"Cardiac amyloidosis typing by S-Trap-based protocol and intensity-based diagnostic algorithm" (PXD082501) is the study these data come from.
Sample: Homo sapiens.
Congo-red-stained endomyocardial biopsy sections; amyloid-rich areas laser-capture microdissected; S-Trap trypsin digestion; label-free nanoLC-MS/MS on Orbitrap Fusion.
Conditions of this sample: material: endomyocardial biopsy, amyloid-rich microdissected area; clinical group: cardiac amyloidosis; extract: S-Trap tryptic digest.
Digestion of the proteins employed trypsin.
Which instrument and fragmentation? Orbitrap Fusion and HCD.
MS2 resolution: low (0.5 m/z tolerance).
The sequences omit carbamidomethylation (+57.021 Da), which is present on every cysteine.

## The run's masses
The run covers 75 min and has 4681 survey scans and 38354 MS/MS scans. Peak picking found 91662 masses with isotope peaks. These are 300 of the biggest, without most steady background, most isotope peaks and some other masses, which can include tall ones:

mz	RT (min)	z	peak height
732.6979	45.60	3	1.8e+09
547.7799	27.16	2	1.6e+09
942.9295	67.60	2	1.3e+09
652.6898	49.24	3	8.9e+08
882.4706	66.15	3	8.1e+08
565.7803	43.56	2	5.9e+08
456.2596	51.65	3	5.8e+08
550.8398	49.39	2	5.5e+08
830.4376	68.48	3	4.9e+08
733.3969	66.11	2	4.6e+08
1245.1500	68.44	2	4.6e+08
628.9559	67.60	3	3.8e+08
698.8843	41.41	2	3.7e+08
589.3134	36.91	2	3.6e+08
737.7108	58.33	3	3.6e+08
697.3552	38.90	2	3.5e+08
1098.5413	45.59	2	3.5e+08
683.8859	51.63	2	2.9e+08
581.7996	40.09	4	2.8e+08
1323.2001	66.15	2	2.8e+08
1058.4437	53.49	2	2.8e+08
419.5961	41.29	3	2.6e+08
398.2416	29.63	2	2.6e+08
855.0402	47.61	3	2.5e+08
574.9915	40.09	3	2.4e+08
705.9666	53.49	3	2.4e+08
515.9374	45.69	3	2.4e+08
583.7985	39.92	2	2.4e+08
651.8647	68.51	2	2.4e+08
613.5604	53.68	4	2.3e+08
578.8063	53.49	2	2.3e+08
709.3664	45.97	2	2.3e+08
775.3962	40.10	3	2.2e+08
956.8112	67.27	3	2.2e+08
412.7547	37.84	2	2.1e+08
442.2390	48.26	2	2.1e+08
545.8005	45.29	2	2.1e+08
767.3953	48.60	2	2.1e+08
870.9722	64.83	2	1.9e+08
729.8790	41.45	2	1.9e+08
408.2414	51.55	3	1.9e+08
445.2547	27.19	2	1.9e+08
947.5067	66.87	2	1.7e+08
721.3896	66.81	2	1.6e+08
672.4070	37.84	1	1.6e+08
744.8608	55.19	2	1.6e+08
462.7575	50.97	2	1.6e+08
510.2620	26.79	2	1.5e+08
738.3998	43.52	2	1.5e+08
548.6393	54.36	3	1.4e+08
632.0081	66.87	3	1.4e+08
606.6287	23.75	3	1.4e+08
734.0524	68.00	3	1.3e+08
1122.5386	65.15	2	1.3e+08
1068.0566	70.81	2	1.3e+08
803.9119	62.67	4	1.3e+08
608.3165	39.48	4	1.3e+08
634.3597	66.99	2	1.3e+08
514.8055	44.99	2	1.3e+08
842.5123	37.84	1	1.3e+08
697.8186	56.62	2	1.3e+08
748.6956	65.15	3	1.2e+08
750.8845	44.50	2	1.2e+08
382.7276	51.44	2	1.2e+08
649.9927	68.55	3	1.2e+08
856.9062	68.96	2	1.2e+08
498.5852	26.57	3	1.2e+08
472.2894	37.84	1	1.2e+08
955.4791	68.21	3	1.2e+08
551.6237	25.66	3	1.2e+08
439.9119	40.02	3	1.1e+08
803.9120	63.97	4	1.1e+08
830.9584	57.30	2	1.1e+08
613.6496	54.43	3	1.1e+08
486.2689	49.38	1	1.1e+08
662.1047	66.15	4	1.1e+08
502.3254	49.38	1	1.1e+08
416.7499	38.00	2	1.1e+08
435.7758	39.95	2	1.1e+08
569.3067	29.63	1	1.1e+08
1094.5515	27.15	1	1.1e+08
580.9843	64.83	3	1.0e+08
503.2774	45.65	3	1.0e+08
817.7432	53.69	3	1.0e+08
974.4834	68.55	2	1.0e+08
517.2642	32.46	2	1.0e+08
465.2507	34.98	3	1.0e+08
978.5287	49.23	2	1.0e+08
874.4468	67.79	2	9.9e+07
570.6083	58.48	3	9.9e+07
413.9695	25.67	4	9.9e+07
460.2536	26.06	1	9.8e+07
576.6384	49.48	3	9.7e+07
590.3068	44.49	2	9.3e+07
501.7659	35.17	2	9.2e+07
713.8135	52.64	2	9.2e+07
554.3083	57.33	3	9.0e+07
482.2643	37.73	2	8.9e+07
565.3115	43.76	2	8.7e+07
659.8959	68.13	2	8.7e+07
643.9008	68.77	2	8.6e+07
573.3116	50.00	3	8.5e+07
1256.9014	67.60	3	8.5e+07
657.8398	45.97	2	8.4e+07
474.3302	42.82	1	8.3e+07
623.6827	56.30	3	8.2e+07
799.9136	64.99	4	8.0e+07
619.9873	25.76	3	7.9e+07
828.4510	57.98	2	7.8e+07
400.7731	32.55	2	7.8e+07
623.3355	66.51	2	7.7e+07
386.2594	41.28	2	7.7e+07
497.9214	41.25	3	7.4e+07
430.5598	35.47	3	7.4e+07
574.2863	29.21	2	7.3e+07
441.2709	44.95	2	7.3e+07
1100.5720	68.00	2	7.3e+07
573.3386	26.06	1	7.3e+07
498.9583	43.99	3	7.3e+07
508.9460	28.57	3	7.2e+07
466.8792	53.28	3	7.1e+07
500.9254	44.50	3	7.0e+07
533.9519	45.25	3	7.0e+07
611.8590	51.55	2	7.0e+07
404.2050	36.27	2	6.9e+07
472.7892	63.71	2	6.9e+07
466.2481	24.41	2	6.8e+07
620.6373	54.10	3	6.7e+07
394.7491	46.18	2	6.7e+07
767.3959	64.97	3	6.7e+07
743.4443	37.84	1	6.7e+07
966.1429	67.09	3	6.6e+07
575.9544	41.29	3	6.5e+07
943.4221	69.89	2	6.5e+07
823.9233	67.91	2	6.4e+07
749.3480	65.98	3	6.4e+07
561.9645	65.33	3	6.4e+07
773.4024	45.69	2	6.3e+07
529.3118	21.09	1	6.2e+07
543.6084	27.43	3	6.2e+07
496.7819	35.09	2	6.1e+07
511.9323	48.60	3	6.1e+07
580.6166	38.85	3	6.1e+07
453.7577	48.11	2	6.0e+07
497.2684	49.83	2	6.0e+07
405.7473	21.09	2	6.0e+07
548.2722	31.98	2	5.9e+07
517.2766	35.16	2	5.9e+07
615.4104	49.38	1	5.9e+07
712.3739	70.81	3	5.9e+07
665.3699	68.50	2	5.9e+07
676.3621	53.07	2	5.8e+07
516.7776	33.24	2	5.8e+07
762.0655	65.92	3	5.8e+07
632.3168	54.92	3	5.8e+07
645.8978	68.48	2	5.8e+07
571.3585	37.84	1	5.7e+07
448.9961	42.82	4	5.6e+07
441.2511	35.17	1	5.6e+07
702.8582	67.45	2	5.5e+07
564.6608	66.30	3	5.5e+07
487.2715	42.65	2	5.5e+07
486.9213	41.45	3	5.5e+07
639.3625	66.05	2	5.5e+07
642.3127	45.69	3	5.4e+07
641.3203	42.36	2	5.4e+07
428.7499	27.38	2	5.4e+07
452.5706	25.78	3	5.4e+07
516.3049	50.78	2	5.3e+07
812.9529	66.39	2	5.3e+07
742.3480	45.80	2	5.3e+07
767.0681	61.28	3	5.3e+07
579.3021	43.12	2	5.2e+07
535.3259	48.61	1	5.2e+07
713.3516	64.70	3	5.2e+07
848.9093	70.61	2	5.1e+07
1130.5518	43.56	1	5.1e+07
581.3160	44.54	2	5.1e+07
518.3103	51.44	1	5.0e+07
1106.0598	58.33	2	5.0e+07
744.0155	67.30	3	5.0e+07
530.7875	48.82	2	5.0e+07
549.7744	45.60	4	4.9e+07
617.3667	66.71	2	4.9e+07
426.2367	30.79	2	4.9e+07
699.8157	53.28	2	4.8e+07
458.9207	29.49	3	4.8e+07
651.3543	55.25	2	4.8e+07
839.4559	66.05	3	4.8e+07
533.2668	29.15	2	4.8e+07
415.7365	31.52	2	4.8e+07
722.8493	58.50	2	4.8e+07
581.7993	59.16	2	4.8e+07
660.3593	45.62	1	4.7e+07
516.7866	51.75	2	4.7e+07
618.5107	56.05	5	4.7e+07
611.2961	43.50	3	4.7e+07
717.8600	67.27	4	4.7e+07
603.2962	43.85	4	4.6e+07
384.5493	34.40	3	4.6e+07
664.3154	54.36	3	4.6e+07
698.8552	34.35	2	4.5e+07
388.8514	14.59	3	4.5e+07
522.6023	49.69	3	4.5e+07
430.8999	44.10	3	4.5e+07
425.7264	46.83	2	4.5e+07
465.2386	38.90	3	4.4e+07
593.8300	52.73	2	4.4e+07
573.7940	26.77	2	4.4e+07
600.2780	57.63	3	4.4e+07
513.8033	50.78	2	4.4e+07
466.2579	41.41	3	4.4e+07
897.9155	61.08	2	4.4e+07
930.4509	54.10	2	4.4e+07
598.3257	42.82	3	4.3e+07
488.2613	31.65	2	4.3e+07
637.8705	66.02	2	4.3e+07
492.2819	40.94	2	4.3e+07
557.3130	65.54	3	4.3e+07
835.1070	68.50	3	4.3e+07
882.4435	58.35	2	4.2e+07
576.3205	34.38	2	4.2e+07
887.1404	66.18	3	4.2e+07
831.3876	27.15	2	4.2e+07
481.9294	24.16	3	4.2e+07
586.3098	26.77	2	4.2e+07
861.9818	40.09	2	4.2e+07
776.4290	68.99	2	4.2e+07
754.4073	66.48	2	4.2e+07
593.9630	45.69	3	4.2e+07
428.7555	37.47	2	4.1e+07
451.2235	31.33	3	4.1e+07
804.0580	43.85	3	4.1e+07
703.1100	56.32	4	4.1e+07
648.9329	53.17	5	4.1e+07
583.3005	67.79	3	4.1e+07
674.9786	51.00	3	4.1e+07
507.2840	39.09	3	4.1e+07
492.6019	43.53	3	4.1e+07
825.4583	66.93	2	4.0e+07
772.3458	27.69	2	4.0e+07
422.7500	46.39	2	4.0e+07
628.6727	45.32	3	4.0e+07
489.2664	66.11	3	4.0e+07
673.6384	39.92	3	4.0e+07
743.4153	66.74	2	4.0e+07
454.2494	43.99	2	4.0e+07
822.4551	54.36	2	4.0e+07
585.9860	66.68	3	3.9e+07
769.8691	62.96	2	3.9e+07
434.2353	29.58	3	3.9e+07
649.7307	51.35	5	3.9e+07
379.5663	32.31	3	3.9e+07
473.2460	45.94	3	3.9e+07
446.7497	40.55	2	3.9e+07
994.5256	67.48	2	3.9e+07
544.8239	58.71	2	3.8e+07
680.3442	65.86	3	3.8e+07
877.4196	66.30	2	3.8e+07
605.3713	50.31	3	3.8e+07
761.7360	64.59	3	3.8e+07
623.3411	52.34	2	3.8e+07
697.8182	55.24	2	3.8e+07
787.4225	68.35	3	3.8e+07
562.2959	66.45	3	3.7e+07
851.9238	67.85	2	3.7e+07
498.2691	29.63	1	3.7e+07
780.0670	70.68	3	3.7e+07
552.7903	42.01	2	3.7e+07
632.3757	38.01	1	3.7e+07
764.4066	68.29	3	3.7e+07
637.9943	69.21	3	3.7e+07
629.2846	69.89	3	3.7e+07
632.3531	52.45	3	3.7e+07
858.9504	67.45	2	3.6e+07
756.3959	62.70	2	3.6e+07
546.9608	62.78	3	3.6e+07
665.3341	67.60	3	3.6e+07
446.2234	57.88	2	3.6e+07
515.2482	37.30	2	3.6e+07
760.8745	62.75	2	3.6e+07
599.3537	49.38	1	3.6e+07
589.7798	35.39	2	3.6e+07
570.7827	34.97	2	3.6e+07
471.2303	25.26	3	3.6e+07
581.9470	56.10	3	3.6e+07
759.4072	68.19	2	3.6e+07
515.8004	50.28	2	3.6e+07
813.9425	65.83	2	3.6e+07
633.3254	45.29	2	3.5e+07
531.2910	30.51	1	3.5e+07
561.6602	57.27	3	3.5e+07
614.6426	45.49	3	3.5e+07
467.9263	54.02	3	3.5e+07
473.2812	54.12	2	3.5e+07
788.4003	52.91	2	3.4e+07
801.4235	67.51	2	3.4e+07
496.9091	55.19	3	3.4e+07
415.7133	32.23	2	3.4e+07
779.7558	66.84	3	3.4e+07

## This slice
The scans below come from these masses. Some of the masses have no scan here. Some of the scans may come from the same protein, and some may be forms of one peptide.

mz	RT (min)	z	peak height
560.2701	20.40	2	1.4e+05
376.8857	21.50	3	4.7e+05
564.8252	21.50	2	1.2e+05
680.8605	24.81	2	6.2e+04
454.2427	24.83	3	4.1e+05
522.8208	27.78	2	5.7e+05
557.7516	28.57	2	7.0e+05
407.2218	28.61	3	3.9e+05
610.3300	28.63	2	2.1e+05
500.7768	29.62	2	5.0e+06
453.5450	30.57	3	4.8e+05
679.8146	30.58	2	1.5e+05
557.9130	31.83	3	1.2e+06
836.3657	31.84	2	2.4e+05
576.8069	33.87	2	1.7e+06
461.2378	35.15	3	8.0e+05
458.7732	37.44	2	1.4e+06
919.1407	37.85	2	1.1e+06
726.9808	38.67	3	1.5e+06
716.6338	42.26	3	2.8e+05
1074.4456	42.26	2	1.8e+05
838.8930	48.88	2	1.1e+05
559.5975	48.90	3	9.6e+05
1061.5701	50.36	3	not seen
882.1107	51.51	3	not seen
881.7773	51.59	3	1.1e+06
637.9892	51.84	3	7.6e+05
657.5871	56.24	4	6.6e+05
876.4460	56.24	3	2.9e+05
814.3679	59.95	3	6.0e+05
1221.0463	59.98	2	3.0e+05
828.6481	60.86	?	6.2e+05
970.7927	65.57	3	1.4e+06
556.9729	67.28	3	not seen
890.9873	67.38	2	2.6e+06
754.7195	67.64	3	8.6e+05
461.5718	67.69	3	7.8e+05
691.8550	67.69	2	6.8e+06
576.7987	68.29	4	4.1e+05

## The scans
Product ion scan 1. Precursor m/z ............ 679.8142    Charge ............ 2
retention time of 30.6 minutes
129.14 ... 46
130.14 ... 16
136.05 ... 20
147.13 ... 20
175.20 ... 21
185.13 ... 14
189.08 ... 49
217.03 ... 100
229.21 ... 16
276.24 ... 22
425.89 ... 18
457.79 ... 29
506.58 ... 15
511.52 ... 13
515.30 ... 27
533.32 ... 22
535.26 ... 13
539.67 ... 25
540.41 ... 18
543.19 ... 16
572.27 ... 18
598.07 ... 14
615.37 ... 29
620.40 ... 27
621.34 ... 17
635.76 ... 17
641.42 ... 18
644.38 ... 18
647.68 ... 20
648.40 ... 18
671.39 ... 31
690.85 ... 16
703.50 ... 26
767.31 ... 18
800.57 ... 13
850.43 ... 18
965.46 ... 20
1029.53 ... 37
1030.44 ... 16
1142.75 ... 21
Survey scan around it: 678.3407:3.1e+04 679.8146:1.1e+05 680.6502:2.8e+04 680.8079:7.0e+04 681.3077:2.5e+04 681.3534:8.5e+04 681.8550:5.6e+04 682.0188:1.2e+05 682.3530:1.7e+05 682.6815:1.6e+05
Assignments: 147.13 -> y1 +K; 276.24 -> y2 +E; 533.32 -> y4 +KE; 620.40 -> y5 +S; 767.31 -> y6 +M[+15.9949]; 457.79 -> y7^2 +F; 1029.53 -> y8 +D; 217.03 -> b2 +SE; 129.14 -> y1-H2O; 189.08 -> a2; 515.30 -> y4-H2O or y8^2; 1030.44 -> y8+i
First choice: SELDFM[+15.9949]SKEEK - 0.99
Source protein: Titin (TTN, Q8WZ42)

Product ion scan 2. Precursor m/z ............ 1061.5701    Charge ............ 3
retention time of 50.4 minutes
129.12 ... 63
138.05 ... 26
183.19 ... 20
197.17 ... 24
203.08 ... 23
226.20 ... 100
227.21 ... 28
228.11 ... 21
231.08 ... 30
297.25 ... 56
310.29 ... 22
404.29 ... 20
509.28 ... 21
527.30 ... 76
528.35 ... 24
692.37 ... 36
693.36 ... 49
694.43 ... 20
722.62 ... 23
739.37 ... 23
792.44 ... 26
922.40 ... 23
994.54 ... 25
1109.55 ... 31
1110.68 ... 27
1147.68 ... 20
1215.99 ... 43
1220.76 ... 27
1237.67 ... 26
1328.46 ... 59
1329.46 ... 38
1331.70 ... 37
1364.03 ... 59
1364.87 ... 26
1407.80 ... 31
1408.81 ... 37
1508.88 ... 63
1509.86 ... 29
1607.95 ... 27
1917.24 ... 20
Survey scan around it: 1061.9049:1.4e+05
Assignments: 404.29 -> y4; 693.36 -> y7 +SSD; 792.44 -> y8 +V; 994.54 -> y10 +TT; 1109.55 -> y11 +D; 1407.80 -> y14 +GLQ; 1508.88 -> y15 +T; 1607.95 -> y16 +V; 1328.46 -> y26^2; 1364.03 -> y27^2 +A; 231.08 -> b2 +TE; 527.30 -> b5 +PKA; 129.12 -> y1-H2O; 310.29 -> b3-H2O; 509.28 -> b5-H2O; 722.62 -> b14-H2O^2; 203.08 -> a2 or y4^2; 1237.67 -> y12 or a12; 528.35 -> b5+i; 694.43 -> y7+i; 1110.68 -> y11+i; 1509.86 -> y15+i
First choice: TEPKAPEPISSKPVIVTGLQDTTVSSDSVAK with an M+1 precursor - 0.80
Source protein: Titin (TTN, Q8WZ42), if the peptide is right

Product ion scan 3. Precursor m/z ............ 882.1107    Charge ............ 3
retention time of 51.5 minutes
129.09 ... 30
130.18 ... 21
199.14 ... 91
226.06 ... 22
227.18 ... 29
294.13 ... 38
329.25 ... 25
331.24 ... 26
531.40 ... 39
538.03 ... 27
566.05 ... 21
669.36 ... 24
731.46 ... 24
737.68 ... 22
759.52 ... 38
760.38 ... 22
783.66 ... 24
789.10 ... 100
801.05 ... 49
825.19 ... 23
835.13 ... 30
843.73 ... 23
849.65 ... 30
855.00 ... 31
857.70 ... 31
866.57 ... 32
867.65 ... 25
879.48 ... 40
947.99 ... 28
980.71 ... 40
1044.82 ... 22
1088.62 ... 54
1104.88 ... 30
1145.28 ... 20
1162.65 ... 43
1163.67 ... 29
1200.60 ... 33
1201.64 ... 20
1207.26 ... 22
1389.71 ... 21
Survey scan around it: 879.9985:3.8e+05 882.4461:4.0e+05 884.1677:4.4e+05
Assignments: 294.13 -> y2 +M[+15.9949]K; 1389.71 -> y11; 980.71 -> y16^2; 1088.62 -> y18^2 +SE; 227.18 -> b2 +LL; 801.05 -> b14^2; 129.09 -> y1-H2O; 199.14 -> a2; 1044.82 -> y17^2 or y8
First choice: LLQNSENITIEN[+0.9840]TEHYTHLVM[+15.9949]K - 0.40; alternatively LLQNSEN[+0.9840]ITIENTEHYTHLVM[+15.9949]K - 0.20; alternatively LLQNSENITIENTEHYTHLVM[+15.9949]K with an M+1 precursor - 0.10
Source protein: Titin (TTN, Q8WZ42), if the peptide is right

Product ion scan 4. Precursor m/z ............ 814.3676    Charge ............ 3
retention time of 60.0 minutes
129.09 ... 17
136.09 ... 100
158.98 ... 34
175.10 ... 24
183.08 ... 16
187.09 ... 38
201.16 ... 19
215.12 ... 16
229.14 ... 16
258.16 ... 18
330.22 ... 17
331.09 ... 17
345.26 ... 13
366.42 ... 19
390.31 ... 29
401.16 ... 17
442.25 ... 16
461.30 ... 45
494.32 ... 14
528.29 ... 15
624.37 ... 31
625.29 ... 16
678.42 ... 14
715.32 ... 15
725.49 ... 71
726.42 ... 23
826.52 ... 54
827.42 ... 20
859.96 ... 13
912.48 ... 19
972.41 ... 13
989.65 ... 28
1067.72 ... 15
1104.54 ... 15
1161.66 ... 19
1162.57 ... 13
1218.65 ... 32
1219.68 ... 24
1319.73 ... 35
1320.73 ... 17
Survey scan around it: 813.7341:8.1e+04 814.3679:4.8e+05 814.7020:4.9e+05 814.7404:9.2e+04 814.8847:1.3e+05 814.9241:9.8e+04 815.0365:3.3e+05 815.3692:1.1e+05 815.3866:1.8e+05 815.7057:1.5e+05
Assignments: 175.10 -> y1 +R; 390.31 -> y3 +SQ; 461.30 -> y4 +A; 624.37 -> y5 +Y; 725.49 -> y6 +T; 826.52 -> y7 +T; 989.65 -> y8 +Y; 1161.66 -> y10 +GD; 1218.65 -> y11 +G; 1319.73 -> y12 +T; 187.09 -> b2 +GE; 258.16 -> b3 +A; 345.26 -> b4 +S; 442.25 -> b5-H2O; 1104.54 -> y9 or b11-H2O; 136.09 -> immonium Y; 625.29 -> y5+i; 726.42 -> y6+i; 827.42 -> y7+i; 1162.57 -> y10+i; 1219.68 -> y11+i; 1320.73 -> y12+i
First choice: GEASDYATLDVTGGDYTTYASQR - 0.99
Source protein: Titin (TTN, Q8WZ42)

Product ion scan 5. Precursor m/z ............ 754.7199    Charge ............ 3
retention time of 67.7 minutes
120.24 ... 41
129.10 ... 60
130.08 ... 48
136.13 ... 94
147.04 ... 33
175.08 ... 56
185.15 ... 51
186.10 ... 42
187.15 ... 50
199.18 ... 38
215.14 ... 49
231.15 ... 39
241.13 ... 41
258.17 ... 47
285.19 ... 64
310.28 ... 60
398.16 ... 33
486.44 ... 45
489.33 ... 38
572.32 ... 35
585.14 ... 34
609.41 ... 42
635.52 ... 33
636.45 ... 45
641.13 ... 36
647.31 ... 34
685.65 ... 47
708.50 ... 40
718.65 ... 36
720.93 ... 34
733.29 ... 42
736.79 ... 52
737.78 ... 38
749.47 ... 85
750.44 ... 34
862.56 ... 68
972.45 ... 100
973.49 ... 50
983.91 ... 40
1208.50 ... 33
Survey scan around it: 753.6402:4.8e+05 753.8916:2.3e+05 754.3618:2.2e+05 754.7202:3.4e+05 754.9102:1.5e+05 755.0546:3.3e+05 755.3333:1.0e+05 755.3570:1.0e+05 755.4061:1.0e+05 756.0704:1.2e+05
Assignments: 147.04 -> y1 +K; 489.33 -> y4 +DVQ; 636.45 -> y5 +M[+15.9949]; 749.47 -> y6 +I; 862.56 -> y7 +I; 285.19 -> b2 +FH; 398.16 -> b3 +I; 972.45 -> b8; 120.24 -> immonium F; 750.44 -> y6+i; 973.49 -> b8+i
First choice: FHIENTDDLTTLIIM[+15.9949]DVQK - 0.99
Source protein: Titin (TTN, Q8WZ42)

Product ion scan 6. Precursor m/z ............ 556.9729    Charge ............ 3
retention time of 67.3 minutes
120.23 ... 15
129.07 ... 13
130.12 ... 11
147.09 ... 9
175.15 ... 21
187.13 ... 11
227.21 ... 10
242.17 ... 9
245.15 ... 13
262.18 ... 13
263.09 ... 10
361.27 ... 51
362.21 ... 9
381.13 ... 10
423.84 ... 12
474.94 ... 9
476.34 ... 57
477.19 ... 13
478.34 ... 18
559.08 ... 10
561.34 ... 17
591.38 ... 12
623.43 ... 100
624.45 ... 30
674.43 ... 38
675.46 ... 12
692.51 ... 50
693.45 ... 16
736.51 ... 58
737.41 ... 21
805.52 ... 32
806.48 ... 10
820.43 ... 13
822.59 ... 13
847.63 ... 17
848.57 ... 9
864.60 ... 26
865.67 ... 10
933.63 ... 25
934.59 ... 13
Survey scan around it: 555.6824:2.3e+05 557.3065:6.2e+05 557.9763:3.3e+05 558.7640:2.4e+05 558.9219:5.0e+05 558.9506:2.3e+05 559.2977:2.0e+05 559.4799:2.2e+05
Assignments: 175.15 -> y1 +R; 262.18 -> y2 +S; 361.27 -> y3 +V; 476.34 -> y4 +D; 623.43 -> y5 +F; 736.51 -> y6 +I; 864.60 -> y7 +Q; 591.38 -> b6; 692.51 -> b7 +T; 805.52 -> b8 +L; 933.63 -> b9 +Q; 423.84 -> y7-H2O^2; 674.43 -> b7-H2O; 120.23 -> immonium F; 362.21 -> y3+i; 477.19 -> y4+i; 624.45 -> y5+i; 675.46 -> b7-H2O+i; 693.45 -> b7+i; 737.41 -> y6+i; 806.48 -> b8+i; 865.67 -> y7+i; 934.59 -> b9+i
First choice: IPGPPETLQIFDVSR - 0.99
Source protein: Titin (TTN, Q8WZ42)

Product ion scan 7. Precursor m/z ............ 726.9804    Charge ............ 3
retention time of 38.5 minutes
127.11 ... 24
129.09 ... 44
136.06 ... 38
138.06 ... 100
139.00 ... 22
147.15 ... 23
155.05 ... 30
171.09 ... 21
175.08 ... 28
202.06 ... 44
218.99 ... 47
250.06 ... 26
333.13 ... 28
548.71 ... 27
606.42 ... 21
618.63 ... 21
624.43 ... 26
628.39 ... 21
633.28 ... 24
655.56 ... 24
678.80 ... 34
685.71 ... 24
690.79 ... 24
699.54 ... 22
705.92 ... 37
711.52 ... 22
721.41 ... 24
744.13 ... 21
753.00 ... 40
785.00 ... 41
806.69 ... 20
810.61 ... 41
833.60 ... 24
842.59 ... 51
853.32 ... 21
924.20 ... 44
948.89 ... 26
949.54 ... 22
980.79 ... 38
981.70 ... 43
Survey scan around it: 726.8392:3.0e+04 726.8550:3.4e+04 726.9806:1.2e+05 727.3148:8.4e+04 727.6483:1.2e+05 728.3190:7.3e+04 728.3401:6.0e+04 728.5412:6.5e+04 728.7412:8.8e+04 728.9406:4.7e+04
Assignments: 147.15 -> y1 +K; 548.71 -> y9^2; 606.42 -> y10^2 +D; 785.00 -> y13^2 +EEV; 842.59 -> y14^2 +D; 924.20 -> y15^2 +Y; 980.79 -> y16^2 +N; 218.99 -> b2 +AM[+15.9949]; 333.13 -> b3 +N; 129.09 -> y1-H2O; 949.54 -> y8-H2O; 711.52 -> y12-H2O^2; 833.60 -> y14-H2O^2; 136.06 -> immonium Y
First choice: AM[+15.9949]NYDEEVDETREVSM[+15.9949]TK - 0.90
Source protein: Titin (TTN, Q8WZ42)

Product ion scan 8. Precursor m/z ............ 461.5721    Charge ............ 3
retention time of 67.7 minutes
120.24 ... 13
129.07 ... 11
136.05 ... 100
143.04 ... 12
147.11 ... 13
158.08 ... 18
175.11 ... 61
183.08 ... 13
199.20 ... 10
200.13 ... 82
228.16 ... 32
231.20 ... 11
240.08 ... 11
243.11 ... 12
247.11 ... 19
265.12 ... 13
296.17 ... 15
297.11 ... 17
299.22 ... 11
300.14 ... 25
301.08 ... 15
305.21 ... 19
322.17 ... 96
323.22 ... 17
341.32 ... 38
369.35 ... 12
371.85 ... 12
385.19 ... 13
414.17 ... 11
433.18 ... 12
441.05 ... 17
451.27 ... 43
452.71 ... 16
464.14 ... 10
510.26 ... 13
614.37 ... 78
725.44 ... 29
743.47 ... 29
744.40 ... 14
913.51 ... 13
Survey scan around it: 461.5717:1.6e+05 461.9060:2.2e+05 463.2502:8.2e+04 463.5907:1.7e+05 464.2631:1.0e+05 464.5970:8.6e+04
Assignments: 175.11 -> y1 +R; 322.17 -> y2 +F; 451.27 -> y3 +E; 614.37 -> y4 +Y; 743.47 -> y5 +E; 913.51 -> y7 +GL; 228.16 -> b2 +NL; 341.32 -> b3 +I; 385.19 -> b7^2; 158.08 -> y1-NH3; 305.21 -> y2-NH3; 510.26 -> b5-NH3; 200.13 -> a2; 120.24 -> immonium F; 136.05 -> immonium Y; 744.40 -> y5+i
First choice: NLIEGLEYEFR - 0.99
Source protein: Titin (TTN, Q8WZ42)

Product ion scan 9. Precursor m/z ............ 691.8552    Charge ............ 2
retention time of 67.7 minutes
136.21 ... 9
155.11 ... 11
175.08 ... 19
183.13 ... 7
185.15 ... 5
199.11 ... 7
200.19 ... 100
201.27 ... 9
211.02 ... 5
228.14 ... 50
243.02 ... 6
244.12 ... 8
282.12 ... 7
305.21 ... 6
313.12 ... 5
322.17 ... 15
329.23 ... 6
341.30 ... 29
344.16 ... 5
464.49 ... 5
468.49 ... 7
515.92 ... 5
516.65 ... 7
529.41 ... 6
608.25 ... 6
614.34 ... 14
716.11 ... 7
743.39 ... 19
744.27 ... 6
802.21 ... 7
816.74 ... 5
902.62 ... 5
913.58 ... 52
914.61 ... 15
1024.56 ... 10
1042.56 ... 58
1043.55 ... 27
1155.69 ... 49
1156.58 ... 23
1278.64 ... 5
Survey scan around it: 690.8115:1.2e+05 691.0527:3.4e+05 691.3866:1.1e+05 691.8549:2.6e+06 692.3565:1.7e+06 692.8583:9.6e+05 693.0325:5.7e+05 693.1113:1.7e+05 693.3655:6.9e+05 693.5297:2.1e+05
Same neutral mass as scan 8, at another charge and at about the same time. The peaks in common include that scan's b2, b3, y1, y2, y4, y5 and y7.
Assignments: 175.08 -> y1 +R; 322.17 -> y2 +F; 614.34 -> y4 +YE; 743.39 -> y5 +E; 913.58 -> y7 +GL; 1042.56 -> y8 +E; 1155.69 -> y9 +I; 228.14 -> b2 +NL; 341.30 -> b3 +I; 305.21 -> y2-NH3; 1024.56 -> y8-H2O; 211.02 -> b2-NH3; 200.19 -> a2; 313.12 -> a3; 136.21 -> immonium Y; 744.27 -> y5+i; 1156.58 -> y9+i
First choice: NLIEGLEYEFR - 0.99
Source protein: Titin (TTN, Q8WZ42)

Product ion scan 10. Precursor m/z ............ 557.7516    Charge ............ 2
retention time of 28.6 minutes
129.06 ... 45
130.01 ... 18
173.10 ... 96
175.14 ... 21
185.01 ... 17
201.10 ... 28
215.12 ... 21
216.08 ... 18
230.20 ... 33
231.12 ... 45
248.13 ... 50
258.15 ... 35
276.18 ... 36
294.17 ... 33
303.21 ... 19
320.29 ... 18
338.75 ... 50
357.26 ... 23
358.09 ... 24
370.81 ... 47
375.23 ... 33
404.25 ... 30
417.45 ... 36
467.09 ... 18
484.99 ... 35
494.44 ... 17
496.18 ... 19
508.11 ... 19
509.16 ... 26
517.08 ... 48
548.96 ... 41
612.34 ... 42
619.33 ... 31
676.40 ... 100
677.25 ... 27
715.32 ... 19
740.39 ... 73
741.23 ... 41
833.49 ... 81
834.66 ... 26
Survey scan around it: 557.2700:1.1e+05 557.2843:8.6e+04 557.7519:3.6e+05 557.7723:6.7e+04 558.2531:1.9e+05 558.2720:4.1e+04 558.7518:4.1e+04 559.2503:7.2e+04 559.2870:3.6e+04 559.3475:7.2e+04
Assignments: 294.17 -> y2 +M[+15.9949]K; 496.18 -> y4 +SD; 740.39 -> y6 +PM[+15.9949]; 370.81 -> y6^2; 276.18 -> b2 +QF; 375.23 -> b3 +V; 619.33 -> b5 +PM[+15.9949]; 129.06 -> y1-H2O; 258.15 -> b2-H2O; 357.26 -> b3-H2O; 358.09 -> b3-NH3; 248.13 -> a2; 548.96 -> p-H2O^2; 741.23 -> y6+i
First choice: QFVPM[+15.9949]SDM[+15.9949]K - 0.99
Source protein: Titin (TTN, Q8WZ42)

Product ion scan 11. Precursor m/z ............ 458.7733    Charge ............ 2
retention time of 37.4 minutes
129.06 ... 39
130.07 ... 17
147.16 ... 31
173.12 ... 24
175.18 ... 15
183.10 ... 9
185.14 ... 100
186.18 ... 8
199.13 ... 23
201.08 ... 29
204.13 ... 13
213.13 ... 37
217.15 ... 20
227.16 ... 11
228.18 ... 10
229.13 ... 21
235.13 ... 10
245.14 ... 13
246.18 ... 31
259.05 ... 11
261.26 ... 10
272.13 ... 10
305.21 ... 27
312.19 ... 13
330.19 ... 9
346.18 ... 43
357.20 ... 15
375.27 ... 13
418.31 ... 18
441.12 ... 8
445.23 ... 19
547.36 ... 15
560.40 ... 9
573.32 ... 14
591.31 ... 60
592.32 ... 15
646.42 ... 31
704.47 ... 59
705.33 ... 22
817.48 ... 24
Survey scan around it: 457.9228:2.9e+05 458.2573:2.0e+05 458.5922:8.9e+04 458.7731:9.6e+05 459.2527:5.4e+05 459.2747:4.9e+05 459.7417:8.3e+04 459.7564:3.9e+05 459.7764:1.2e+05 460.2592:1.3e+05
Assignments: 147.16 -> y1 +K; 246.18 -> y2 +V; 375.27 -> y3 +E; 591.31 -> y5 +SE; 704.47 -> y6 +I; 817.48 -> y7 +L; 213.13 -> b2 +VL; 129.06 -> y1-H2O; 229.13 -> y2-NH3; 357.20 -> y3-H2O; 573.32 -> y5-H2O; 185.14 -> a2; 592.32 -> y5+i; 705.33 -> y6+i
First choice: VLISEEVK - 0.99
Source protein: Titin (TTN, Q8WZ42)

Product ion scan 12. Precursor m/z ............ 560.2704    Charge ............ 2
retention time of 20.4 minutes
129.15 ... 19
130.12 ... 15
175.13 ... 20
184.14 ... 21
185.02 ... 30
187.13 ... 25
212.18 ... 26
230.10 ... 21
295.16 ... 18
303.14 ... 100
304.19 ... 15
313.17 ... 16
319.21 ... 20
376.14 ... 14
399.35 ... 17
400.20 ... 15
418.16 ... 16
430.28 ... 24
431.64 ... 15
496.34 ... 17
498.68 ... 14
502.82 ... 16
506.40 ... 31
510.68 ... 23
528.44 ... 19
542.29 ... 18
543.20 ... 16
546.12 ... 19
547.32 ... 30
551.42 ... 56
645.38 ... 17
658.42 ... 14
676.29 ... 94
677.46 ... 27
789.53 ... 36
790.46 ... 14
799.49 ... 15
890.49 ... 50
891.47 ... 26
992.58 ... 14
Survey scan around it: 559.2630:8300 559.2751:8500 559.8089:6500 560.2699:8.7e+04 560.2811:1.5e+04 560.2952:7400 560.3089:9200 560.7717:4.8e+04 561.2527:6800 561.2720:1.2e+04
Assignments: 175.13 -> y1 +R; 418.16 -> y3 +DQ; 547.32 -> y4 +E; 676.29 -> y5 +E; 789.53 -> y6 +I; 890.49 -> y7 +T; 496.34 -> y8^2 +T; 230.10 -> b2 +QT; 212.18 -> b2-H2O; 313.17 -> b3-H2O; 303.14 -> y2 or a3; 551.42 -> p-H2O^2; 677.46 -> y5+i; 790.46 -> y6+i; 891.47 -> y7+i
First choice: QTTIEEDQR - 0.99
Source protein: Titin (TTN, Q8WZ42)

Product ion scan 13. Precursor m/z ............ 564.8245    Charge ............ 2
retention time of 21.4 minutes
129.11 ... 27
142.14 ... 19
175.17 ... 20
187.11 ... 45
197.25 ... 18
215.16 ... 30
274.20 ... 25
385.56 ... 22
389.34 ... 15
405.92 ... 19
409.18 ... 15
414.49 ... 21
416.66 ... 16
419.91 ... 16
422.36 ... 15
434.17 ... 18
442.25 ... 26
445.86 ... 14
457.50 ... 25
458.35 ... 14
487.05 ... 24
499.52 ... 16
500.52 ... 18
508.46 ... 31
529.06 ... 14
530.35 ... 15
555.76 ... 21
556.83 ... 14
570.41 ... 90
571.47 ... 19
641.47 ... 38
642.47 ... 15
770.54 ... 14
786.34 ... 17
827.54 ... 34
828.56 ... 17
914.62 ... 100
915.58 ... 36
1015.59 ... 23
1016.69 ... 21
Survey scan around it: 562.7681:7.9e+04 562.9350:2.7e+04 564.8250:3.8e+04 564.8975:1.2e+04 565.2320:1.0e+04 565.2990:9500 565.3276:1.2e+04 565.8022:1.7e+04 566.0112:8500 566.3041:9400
Assignments: 570.41 -> y5; 641.47 -> y6 +A; 770.54 -> y7 +E; 827.54 -> y8 +G; 414.49 -> y8^2; 914.62 -> y9 +S; 1015.59 -> y10 +T; 508.46 -> y10^2; 215.16 -> b2 +LT; 129.11 -> y1-H2O; 197.25 -> b2-H2O; 187.11 -> a2; 274.20 -> a3; 555.76 -> p-H2O^2; 571.47 -> y5+i; 642.47 -> y6+i; 828.56 -> y8+i; 915.58 -> y9+i
First choice: LTSGEAPGIRK - 0.99
Source protein: Titin (TTN, Q8WZ42)

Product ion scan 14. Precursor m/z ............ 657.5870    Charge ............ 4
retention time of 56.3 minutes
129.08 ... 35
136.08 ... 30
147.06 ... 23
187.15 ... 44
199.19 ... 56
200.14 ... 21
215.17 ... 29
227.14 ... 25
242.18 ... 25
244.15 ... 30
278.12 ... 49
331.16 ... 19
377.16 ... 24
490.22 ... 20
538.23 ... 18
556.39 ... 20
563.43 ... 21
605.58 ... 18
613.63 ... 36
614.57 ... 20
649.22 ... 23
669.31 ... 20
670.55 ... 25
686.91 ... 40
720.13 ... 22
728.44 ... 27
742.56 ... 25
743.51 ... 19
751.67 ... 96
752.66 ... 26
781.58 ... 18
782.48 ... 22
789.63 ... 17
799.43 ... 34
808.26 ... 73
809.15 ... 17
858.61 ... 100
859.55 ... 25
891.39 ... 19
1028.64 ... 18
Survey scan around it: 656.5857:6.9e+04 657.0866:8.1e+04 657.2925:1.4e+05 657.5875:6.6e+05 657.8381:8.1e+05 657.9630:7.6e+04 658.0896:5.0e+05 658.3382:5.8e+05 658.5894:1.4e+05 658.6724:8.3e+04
Assignments: 147.06 -> y1 +K; 278.12 -> y2 +M; 377.16 -> y3 +V; 490.22 -> y4 +L; 728.44 -> y6 +TH; 891.39 -> y7 +Y; 1028.64 -> y8 +H; 686.91 -> y11^2 +NTE; 751.67 -> y12^2 +E; 808.26 -> y13^2 +I; 858.61 -> y14^2 +T; 227.14 -> b2 +LL; 556.39 -> b5 +QNS; 799.43 -> b7 +EN; 129.08 -> y1-H2O; 742.56 -> y12-H2O^2; 538.23 -> b5-H2O; 199.19 -> a2; 136.08 -> immonium Y
First choice: LLQNSENITIENTEHYTHLVMK - 0.99
Source protein: Titin (TTN, Q8WZ42)

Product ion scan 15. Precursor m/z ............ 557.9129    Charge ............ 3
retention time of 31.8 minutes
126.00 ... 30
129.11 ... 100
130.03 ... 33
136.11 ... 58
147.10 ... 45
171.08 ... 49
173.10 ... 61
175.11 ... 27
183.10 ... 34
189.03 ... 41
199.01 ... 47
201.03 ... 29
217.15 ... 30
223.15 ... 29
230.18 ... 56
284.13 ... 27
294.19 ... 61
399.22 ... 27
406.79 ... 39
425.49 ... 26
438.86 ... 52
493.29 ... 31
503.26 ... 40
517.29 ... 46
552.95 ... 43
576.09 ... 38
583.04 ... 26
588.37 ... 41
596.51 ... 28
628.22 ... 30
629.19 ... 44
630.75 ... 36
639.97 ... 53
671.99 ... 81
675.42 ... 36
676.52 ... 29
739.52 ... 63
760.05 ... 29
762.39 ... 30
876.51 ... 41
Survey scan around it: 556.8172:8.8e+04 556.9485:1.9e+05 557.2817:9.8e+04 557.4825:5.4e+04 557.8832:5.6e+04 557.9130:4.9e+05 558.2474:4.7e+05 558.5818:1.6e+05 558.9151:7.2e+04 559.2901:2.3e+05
Assignments: 147.10 -> y1 +K; 294.19 -> y2 +M[+15.9949]; 739.52 -> y7; 876.51 -> y8 +H; 438.86 -> y8^2; 503.26 -> y9^2 +E; 628.22 -> y11^2 +SY; 671.99 -> y12^2 +S; 217.15 -> b2 +ES; 129.11 -> y1-H2O; 189.03 -> a2; 136.11 -> immonium Y
First choice: ESLSSYEHSASAEM[+15.9949]K - 0.99
Source protein: Titin (TTN, Q8WZ42)

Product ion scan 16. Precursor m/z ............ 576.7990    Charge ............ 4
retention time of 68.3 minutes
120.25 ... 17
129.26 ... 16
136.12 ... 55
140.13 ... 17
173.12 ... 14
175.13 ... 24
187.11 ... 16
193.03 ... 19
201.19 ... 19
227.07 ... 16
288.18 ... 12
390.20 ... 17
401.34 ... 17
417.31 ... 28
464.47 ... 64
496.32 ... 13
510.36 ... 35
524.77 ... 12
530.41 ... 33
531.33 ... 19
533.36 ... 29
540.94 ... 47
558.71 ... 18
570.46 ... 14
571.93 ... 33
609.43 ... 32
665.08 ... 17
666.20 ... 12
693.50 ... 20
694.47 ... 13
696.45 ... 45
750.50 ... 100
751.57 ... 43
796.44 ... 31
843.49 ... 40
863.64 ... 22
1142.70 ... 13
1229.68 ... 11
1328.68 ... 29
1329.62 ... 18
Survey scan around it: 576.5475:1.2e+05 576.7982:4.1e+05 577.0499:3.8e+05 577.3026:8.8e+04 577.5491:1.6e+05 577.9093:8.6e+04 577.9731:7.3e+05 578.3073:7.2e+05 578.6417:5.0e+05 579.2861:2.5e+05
Assignments: 175.13 -> y1 +R; 417.31 -> y3 +LE; 530.41 -> y4 +I; 693.50 -> y5 +Y; 750.50 -> y6 +G; 863.64 -> y7 +L; 696.45 -> y13^2; 187.11 -> b2 +VS; 533.36 -> b4 +W[+3.9949]R; 1142.70 -> b11; 571.93 -> b11^2; 1328.68 -> b13 +AD; 665.08 -> b13^2; 136.12 -> immonium Y; 751.57 -> y6+i; 1329.62 -> b13+i
First choice: VSW[+3.9949]RPPADDGGADILGYILER - 0.85
Source protein: Titin (TTN, Q8WZ42)

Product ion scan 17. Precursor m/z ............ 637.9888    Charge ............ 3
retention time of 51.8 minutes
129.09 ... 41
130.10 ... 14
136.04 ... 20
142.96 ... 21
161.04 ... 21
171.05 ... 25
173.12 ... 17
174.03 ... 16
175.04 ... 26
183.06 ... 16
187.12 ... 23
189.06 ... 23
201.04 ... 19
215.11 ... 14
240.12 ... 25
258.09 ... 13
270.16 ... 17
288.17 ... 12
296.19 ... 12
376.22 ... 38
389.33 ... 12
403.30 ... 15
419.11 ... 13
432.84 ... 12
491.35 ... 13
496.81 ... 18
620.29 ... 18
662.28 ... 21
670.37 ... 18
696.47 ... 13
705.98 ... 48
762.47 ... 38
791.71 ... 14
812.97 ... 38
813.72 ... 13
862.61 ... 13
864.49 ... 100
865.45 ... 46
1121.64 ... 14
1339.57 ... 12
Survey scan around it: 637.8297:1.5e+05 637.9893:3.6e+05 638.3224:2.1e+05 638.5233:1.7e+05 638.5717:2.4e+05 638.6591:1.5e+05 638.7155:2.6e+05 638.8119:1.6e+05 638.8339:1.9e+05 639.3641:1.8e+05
Assignments: 175.04 -> y1 +R; 376.22 -> y4 +GGS; 491.35 -> y5 +D; 864.49 -> y8 +PLY; 432.84 -> y8^2; 496.81 -> y9^2 +K; 1121.64 -> y10 +E; 1339.57 -> y11 +W[+31.9898]; 670.37 -> y11^2; 705.98 -> y12^2 +A; 762.47 -> y13^2 +L; 812.97 -> y14^2 +T; 862.61 -> y15^2 +V; 189.06 -> b2 +ST; 288.17 -> b3 +V; 389.33 -> b4 +T; 171.05 -> b2-H2O; 270.16 -> b3-H2O; 161.04 -> a2; 136.04 -> immonium Y; 865.45 -> y8+i
First choice: STVTLAW[+31.9898]EKPLYDGGSR - 0.90
Source protein: Titin (TTN, Q8WZ42)

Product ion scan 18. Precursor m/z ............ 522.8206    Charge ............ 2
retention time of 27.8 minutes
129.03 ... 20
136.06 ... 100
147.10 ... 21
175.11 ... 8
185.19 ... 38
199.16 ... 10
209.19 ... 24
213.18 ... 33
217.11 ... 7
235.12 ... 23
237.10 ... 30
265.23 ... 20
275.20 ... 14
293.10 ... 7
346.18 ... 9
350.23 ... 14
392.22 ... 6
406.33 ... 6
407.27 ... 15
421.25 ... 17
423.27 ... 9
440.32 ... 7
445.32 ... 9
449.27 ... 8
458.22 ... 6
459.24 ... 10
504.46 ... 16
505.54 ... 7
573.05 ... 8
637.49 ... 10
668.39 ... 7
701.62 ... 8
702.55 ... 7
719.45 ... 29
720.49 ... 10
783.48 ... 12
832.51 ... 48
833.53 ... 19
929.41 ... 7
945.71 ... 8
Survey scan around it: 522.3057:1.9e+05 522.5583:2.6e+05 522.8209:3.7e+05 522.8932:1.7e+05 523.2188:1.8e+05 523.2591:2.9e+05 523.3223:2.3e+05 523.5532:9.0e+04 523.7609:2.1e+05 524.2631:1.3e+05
Relative to scan 11, the neutral mass is about 128.09 Da heavier. Recurring here: that scan's b2 and y1. Moved by the same mass: scan 11's y5 to 719.45 (y6 here), y6 to 832.51 (y7 here), y7 to 945.71 (y8 here).
Assignments: 147.10 -> y1 +K; 275.20 -> y2 +K; 719.45 -> y6; 832.51 -> y7 +I; 945.71 -> y8 +L; 213.18 -> b2 +VL; 129.03 -> y1-H2O; 185.19 -> a2; 720.49 -> y6+i; 833.53 -> y7+i
First choice: VLISEEVKK - 0.99
Source protein: Titin (TTN, Q8WZ42)

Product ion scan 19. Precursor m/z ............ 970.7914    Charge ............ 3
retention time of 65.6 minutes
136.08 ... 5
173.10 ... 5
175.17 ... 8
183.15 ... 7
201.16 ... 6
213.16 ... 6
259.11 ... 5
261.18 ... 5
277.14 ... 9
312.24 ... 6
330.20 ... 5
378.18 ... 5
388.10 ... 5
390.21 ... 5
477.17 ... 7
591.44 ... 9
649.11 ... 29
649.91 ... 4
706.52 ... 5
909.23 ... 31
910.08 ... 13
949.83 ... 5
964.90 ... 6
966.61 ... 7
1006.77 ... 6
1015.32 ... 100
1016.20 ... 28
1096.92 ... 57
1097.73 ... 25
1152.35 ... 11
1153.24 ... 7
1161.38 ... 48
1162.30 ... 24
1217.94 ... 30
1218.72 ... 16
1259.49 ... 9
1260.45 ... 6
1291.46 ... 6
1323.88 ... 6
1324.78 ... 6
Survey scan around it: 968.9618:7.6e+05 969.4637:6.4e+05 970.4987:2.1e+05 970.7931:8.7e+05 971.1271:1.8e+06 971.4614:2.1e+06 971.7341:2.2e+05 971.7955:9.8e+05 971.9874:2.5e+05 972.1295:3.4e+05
Assignments: 175.17 -> y1 +R; 591.44 -> y5; 649.11 -> y10^2; 706.52 -> y11^2 +D; 909.23 -> y14^2 +YEL; 966.61 -> y15^2 +D; 1015.32 -> y16^2 +P; 1096.92 -> y17^2 +Y; 1161.38 -> y18^2 +E; 1217.94 -> y19^2 +L; 1291.46 -> y20^2 +M[+15.9949]; 201.16 -> b2 +VT; 330.20 -> b3 +E; 477.17 -> b4 +M[+15.9949]; 183.15 -> b2-H2O; 312.24 -> b3-H2O; 173.10 -> a2; 1152.35 -> y18-H2O^2 or b18-NH3^2; 964.90 -> p-H2O^3; 136.08 -> immonium Y
First choice: VTEM[+15.9949]LEYPDYELDERYQEGIFVR - 0.99
Source protein: Titin (TTN, Q8WZ42)

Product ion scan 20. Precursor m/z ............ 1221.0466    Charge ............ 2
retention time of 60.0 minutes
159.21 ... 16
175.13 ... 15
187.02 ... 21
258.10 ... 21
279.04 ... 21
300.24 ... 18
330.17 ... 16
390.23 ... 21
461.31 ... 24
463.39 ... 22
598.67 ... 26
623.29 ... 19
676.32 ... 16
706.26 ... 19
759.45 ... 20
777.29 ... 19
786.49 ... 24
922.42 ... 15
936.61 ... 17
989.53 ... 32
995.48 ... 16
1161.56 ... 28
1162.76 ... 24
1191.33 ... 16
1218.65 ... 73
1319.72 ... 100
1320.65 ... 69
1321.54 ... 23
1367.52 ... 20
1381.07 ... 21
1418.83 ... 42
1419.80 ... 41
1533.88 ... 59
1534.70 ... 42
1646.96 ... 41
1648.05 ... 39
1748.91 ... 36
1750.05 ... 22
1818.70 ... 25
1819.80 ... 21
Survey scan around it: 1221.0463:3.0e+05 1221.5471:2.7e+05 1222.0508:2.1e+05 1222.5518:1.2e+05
The same neutral mass as scan 4, at another charge and at about the same time. The peaks in common include that scan's b3, y1, y3, y4, y8, y10, y11 and y12.
Assignments: 175.13 -> y1 +R; 390.23 -> y3 +SQ; 461.31 -> y4 +A; 989.53 -> y8; 1161.56 -> y10 +GD; 1218.65 -> y11 +G; 1319.72 -> y12 +T; 1418.83 -> y13 +V; 1533.88 -> y14 +D; 1646.96 -> y15 +L; 1818.70 -> y17 +AT; 187.02 -> b2 +GE; 258.10 -> b3 +A; 623.29 -> b6 +SDY; 676.32 -> b7-H2O; 777.29 -> b8-H2O; 159.21 -> a2; 995.48 -> a10; 1162.76 -> y10+i; 1320.65 -> y12+i; 1419.80 -> y13+i; 1534.70 -> y14+i; 1648.05 -> y15+i; 1819.80 -> y17+i
First choice: GEASDYATLDVTGGDYTTYASQR - 0.99
Source protein: Titin (TTN, Q8WZ42)

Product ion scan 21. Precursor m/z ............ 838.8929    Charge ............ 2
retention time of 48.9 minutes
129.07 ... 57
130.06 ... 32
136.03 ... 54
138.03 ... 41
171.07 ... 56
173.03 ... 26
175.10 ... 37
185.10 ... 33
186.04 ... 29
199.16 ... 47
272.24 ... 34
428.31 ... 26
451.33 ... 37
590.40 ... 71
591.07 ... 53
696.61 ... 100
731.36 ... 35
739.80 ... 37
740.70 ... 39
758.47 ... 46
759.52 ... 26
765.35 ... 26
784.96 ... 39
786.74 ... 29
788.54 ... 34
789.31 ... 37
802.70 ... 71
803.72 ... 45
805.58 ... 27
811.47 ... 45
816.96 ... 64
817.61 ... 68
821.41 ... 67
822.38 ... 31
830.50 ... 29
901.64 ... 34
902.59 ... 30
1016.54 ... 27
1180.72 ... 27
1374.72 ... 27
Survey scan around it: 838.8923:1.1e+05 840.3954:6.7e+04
Assignments: 175.10 -> y1 +R; 272.24 -> y2 +P; 428.31 -> y3 +R; 901.64 -> y6 +FYY; 451.33 -> y6^2; 1016.54 -> y7 +D; 590.40 -> y8^2 +Y; 696.61 -> y10^2 +PD; 739.80 -> y11^2 +S; 788.54 -> y12^2 +P; 199.16 -> b2 +TP; 1374.72 -> y10-NH3; 171.07 -> a2; 136.03 -> immonium Y
First choice: TPSPDYDFYYRPR - 0.99
Source protein: Titin (TTN, Q8WZ42)

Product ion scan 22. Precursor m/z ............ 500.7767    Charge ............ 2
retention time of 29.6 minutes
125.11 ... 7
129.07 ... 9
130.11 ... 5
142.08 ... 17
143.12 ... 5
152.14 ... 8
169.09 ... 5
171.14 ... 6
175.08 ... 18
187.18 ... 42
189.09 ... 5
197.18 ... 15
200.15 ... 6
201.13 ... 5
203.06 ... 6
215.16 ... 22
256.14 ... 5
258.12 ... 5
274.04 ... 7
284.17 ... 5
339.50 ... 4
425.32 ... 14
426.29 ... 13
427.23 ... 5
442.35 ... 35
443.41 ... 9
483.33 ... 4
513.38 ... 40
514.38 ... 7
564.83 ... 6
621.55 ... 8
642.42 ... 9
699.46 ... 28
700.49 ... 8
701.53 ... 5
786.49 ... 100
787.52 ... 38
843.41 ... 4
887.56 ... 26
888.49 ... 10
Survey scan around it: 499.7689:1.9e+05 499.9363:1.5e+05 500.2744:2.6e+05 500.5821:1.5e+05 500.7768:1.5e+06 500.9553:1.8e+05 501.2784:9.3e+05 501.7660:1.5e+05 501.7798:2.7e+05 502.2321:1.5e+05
Compared with scan 13, this peptide measures about 128.10 Da lighter. The peaks in common include that scan's b2. Shifted by that mass: that scan's y5 to 442.35 (y4 here), y6 to 513.38 (y5 here), y7 to 642.42 (y6 here), y8 to 699.46 (y7 here), y9 to 786.49 (y8 here).
Assignments: 175.08 -> y1 +R; 442.35 -> y4 +PGI; 513.38 -> y5 +A; 642.42 -> y6 +E; 699.46 -> y7 +G; 786.49 -> y8 +S; 887.56 -> y9 +T; 215.16 -> b2 +LT; 425.32 -> y4-NH3; 197.18 -> b2-H2O; 284.17 -> b3-H2O; 187.18 -> a2; 443.41 -> y4+i; 514.38 -> y5+i; 700.49 -> y7+i; 787.52 -> y8+i; 888.49 -> y9+i
First choice: LTSGEAPGIR - 0.99
Source protein: Titin (TTN, Q8WZ42)

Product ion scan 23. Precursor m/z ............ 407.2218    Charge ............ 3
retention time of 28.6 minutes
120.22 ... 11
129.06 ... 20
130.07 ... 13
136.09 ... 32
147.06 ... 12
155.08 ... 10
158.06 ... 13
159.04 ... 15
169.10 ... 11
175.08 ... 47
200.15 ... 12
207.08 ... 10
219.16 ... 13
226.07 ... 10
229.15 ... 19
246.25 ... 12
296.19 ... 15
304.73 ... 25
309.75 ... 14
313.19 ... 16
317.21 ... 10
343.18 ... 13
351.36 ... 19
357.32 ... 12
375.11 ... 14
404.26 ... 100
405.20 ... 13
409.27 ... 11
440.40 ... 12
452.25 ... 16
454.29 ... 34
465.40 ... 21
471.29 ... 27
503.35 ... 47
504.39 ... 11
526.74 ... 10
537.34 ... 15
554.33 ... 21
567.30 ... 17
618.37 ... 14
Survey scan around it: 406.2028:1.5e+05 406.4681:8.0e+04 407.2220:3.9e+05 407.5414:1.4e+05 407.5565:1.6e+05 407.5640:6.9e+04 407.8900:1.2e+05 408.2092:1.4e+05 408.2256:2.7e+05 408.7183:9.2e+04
Assignments: 175.08 -> y1 +R; 246.25 -> y2 +A; 317.21 -> y3 +A; 404.26 -> y4 +S; 503.35 -> y5 +V; 357.32 -> b3 +KDL; 471.29 -> b4 +N; 618.37 -> b5 +M[+15.9949]; 309.75 -> b5^2; 452.25 -> b8^2 +VVS; 229.15 -> y2-NH3; 454.29 -> b4-NH3; 405.20 -> y4+i; 504.39 -> y5+i
First choice: KDLNM[+15.9949]VVSAAR - 0.99
Source protein: Titin (TTN, Q8WZ42)

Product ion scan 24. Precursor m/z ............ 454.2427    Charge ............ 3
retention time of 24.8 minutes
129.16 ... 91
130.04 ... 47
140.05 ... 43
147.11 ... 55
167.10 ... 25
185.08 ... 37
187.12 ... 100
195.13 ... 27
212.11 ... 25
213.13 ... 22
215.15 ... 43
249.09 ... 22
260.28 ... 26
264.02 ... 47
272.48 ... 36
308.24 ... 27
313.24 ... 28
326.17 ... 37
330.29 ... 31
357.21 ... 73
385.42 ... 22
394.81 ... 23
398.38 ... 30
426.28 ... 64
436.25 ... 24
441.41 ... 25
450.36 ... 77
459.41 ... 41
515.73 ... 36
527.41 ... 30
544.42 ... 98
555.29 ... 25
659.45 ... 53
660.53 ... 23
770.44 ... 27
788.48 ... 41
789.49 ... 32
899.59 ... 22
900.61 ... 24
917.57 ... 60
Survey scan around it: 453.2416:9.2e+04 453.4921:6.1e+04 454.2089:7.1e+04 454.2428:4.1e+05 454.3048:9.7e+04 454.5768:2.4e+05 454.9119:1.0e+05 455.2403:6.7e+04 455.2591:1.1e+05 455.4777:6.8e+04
Relative to scan 12, the neutral mass is about 241.18 Da heavier. Shifted by that mass: that scan's y3 to 659.45 (y5 here), y4 to 788.48 (y6 here), y5 to 917.57 (y7 here).
Assignments: 147.11 -> y1 +K; 260.28 -> y2 +I; 544.42 -> y4 +QR; 659.45 -> y5 +D; 330.29 -> y5^2; 788.48 -> y6 +E; 394.81 -> y6^2; 917.57 -> y7 +E; 459.41 -> y7^2; 515.73 -> y8^2 +I; 129.16 -> y1-H2O; 398.38 -> y3-H2O; 770.44 -> y6-H2O; 212.11 -> b2-H2O; 313.24 -> b3-H2O; 426.28 -> b4-H2O; 555.29 -> b5-H2O; 660.53 -> y5+i
First choice: QTTIEEDQRIK - 0.99
Source protein: Titin (TTN, Q8WZ42)

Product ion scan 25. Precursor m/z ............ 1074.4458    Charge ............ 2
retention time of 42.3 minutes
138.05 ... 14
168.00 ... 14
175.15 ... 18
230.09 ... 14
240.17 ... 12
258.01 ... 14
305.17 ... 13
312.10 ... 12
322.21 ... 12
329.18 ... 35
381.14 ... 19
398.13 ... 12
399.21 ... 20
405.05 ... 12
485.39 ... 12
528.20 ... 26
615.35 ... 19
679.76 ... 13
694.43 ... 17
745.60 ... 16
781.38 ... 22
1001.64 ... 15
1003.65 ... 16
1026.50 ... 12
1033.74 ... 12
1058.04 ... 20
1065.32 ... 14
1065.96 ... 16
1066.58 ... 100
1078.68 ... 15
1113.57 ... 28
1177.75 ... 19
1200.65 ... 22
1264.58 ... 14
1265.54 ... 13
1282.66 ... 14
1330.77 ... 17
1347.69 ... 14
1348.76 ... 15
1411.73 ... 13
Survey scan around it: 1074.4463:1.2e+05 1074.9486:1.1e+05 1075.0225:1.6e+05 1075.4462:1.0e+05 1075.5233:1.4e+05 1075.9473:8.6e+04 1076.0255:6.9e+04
Assignments: 1003.65 -> y9; 1177.75 -> y11 +SS; 1264.58 -> y12 +S; 1411.73 -> y13 +F; 258.01 -> b2 +QE; 329.18 -> b3 +A; 240.17 -> b2-H2O; 312.10 -> b3-NH3; 398.13 -> b4-H2O; 399.21 -> b4-NH3; 230.09 -> a2; 1065.32 -> p-H2O^2; 1265.54 -> y12+i
First choice: QEASFSSFSSSSASSM[+15.9949]TEM[+15.9949]K - 0.90
Source protein: Titin (TTN, Q8WZ42)

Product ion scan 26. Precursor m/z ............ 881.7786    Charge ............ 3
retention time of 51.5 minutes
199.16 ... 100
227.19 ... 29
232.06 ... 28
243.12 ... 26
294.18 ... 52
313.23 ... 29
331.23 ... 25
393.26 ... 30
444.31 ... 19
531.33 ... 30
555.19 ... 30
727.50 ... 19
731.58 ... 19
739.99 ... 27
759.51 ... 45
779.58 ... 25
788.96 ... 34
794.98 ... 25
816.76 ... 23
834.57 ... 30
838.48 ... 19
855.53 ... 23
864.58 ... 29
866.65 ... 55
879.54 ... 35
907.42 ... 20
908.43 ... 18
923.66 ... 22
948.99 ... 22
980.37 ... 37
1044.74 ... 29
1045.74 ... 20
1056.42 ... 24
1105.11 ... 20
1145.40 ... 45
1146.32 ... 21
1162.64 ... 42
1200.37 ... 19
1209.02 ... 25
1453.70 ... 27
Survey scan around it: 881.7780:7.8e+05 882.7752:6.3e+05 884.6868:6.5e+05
Compared with scan 14, this peptide measures about 16.00 Da heavier. The peaks in common include scan 14's b2. Shifted by that mass, divided by the ion's charge: scan 14's y2 to 294.18, y3 to 393.26, y7 to 907.42, y12^2 to 759.51, y14^2 to 866.65.
Assignments: 294.18 -> y2 +M[+15.9949]K; 393.26 -> y3 +V; 907.42 -> y7; 759.51 -> y12^2; 866.65 -> y14^2 +TI; 980.37 -> y16^2 +NI; 1145.40 -> y19^2 +NSE; 1209.02 -> y20^2 +Q; 227.19 -> b2 +LL; 1200.37 -> y20-H2O^2; 1453.70 -> b13-NH3; 199.16 -> a2; 1044.74 -> y17^2 or y8
First choice: LLQNSENITIENTEHYTHLVM[+15.9949]K - 0.90
Source protein: Titin (TTN, Q8WZ42)

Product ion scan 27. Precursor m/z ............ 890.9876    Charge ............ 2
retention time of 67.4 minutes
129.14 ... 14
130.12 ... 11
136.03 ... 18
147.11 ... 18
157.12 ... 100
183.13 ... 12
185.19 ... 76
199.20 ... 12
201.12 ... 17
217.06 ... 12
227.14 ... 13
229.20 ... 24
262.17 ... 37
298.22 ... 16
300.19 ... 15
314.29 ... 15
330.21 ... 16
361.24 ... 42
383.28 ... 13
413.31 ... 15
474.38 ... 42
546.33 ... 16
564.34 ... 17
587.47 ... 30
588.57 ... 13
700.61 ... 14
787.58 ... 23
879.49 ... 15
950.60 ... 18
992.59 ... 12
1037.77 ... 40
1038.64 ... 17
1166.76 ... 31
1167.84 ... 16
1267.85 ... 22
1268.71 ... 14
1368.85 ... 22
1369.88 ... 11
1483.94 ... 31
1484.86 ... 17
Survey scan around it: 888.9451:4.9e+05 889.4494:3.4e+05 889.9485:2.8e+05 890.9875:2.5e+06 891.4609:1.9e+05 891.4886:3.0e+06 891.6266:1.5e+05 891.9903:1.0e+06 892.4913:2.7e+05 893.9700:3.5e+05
Assignments: 147.11 -> y1 +K; 262.17 -> y2 +D; 361.24 -> y3 +V; 474.38 -> y4 +I; 587.47 -> y5 +L; 700.61 -> y6 +L; 787.58 -> y7 +S; 950.60 -> y8 +Y; 1037.77 -> y9 +S; 1166.76 -> y10 +E; 1267.85 -> y11 +T; 1368.85 -> y12 +T; 1483.94 -> y13 +D; 185.19 -> b2 +AI; 298.22 -> b3 +I; 413.31 -> b4 +D; 129.14 -> y1-H2O; 157.12 -> a2; 136.03 -> immonium Y; 588.57 -> y5+i; 1038.64 -> y9+i; 1167.84 -> y10+i; 1268.71 -> y11+i; 1369.88 -> y12+i; 1484.86 -> y13+i
First choice: AIIDTTESYSLLIVDK - 0.99
Source protein: Titin (TTN, Q8WZ42)

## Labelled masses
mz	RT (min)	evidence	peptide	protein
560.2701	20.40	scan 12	QTTIEEDQR	TTN
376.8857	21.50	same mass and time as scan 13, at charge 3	LTSGEAPGIRK	TTN
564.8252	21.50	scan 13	LTSGEAPGIRK	TTN
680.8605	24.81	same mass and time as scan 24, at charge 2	QTTIEEDQRIK	TTN
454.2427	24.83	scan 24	QTTIEEDQRIK	TTN
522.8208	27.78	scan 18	VLISEEVKK	TTN
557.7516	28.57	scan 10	QFVPM[+15.9949]SDM[+15.9949]K	TTN
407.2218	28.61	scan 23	KDLNM[+15.9949]VVSAAR	TTN
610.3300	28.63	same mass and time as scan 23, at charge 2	KDLNM[+15.9949]VVSAAR	TTN
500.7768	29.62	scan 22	LTSGEAPGIR	TTN
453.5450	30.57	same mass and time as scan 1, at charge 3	SELDFM[+15.9949]SKEEK	TTN
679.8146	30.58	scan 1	SELDFM[+15.9949]SKEEK	TTN
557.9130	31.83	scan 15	ESLSSYEHSASAEM[+15.9949]K	TTN
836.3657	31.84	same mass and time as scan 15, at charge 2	ESLSSYEHSASAEM[+15.9949]K	TTN
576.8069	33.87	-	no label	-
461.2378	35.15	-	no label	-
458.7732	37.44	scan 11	VLISEEVK	TTN
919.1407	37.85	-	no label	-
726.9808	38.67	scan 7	AM[+15.9949]NYDEEVDETREVSM[+15.9949]TK	TTN
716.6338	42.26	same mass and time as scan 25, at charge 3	QEASFSSFSSSSASSM[+15.9949]TEM[+15.9949]K	TTN
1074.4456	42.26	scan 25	QEASFSSFSSSSASSM[+15.9949]TEM[+15.9949]K	TTN
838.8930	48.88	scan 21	TPSPDYDFYYRPR	TTN
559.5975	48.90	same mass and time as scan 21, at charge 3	TPSPDYDFYYRPR	TTN
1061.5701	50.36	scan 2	TEPKAPEPISSKPVIVTGLQDTTVSSDSVAK with an M+1 precursor (uncertain)	TTN, if the peptide is right
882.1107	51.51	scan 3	LLQNSENITIEN[+0.9840]TEHYTHLVM[+15.9949]K (only a guess)	TTN, if the peptide is right
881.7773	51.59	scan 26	LLQNSENITIENTEHYTHLVM[+15.9949]K	TTN
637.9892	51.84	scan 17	STVTLAW[+31.9898]EKPLYDGGSR	TTN
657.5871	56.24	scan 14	LLQNSENITIENTEHYTHLVMK	TTN
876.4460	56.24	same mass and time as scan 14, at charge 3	LLQNSENITIENTEHYTHLVMK	TTN
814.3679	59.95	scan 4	GEASDYATLDVTGGDYTTYASQR	TTN
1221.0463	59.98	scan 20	GEASDYATLDVTGGDYTTYASQR	TTN
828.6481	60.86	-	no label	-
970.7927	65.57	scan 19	VTEM[+15.9949]LEYPDYELDERYQEGIFVR	TTN
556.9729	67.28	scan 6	IPGPPETLQIFDVSR	TTN
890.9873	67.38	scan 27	AIIDTTESYSLLIVDK	TTN
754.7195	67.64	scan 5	FHIENTDDLTTLIIM[+15.9949]DVQK	TTN
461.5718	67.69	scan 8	NLIEGLEYEFR	TTN
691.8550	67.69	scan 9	NLIEGLEYEFR	TTN
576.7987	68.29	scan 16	VSW[+3.9949]RPPADDGGADILGYILER	TTN

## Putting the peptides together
- Scans 1, 4, 5, 6, 7, 8, 9, 10, 11, 12, 13, 14, 15, 16, 17, 18, 19, 20, 21, 22, 23, 24, 25, 26 and 27: 22 peptides of Titin (TTN, Q8WZ42). These scans cover residues 30418-30433, 30576-30592, 30858-30872, 31054-31076, 31174-31194, 31454-31464, 31595-31616, 31815-31825, 32148-32165, 32459-32469, 32909-32928, 32998-33010, 33147-33157, 33380-33402, 33450-33464, 33929-33937, 34187-34206 and 34304-34322 of its 34350 residues. Scans 2 and 3 may belong here too.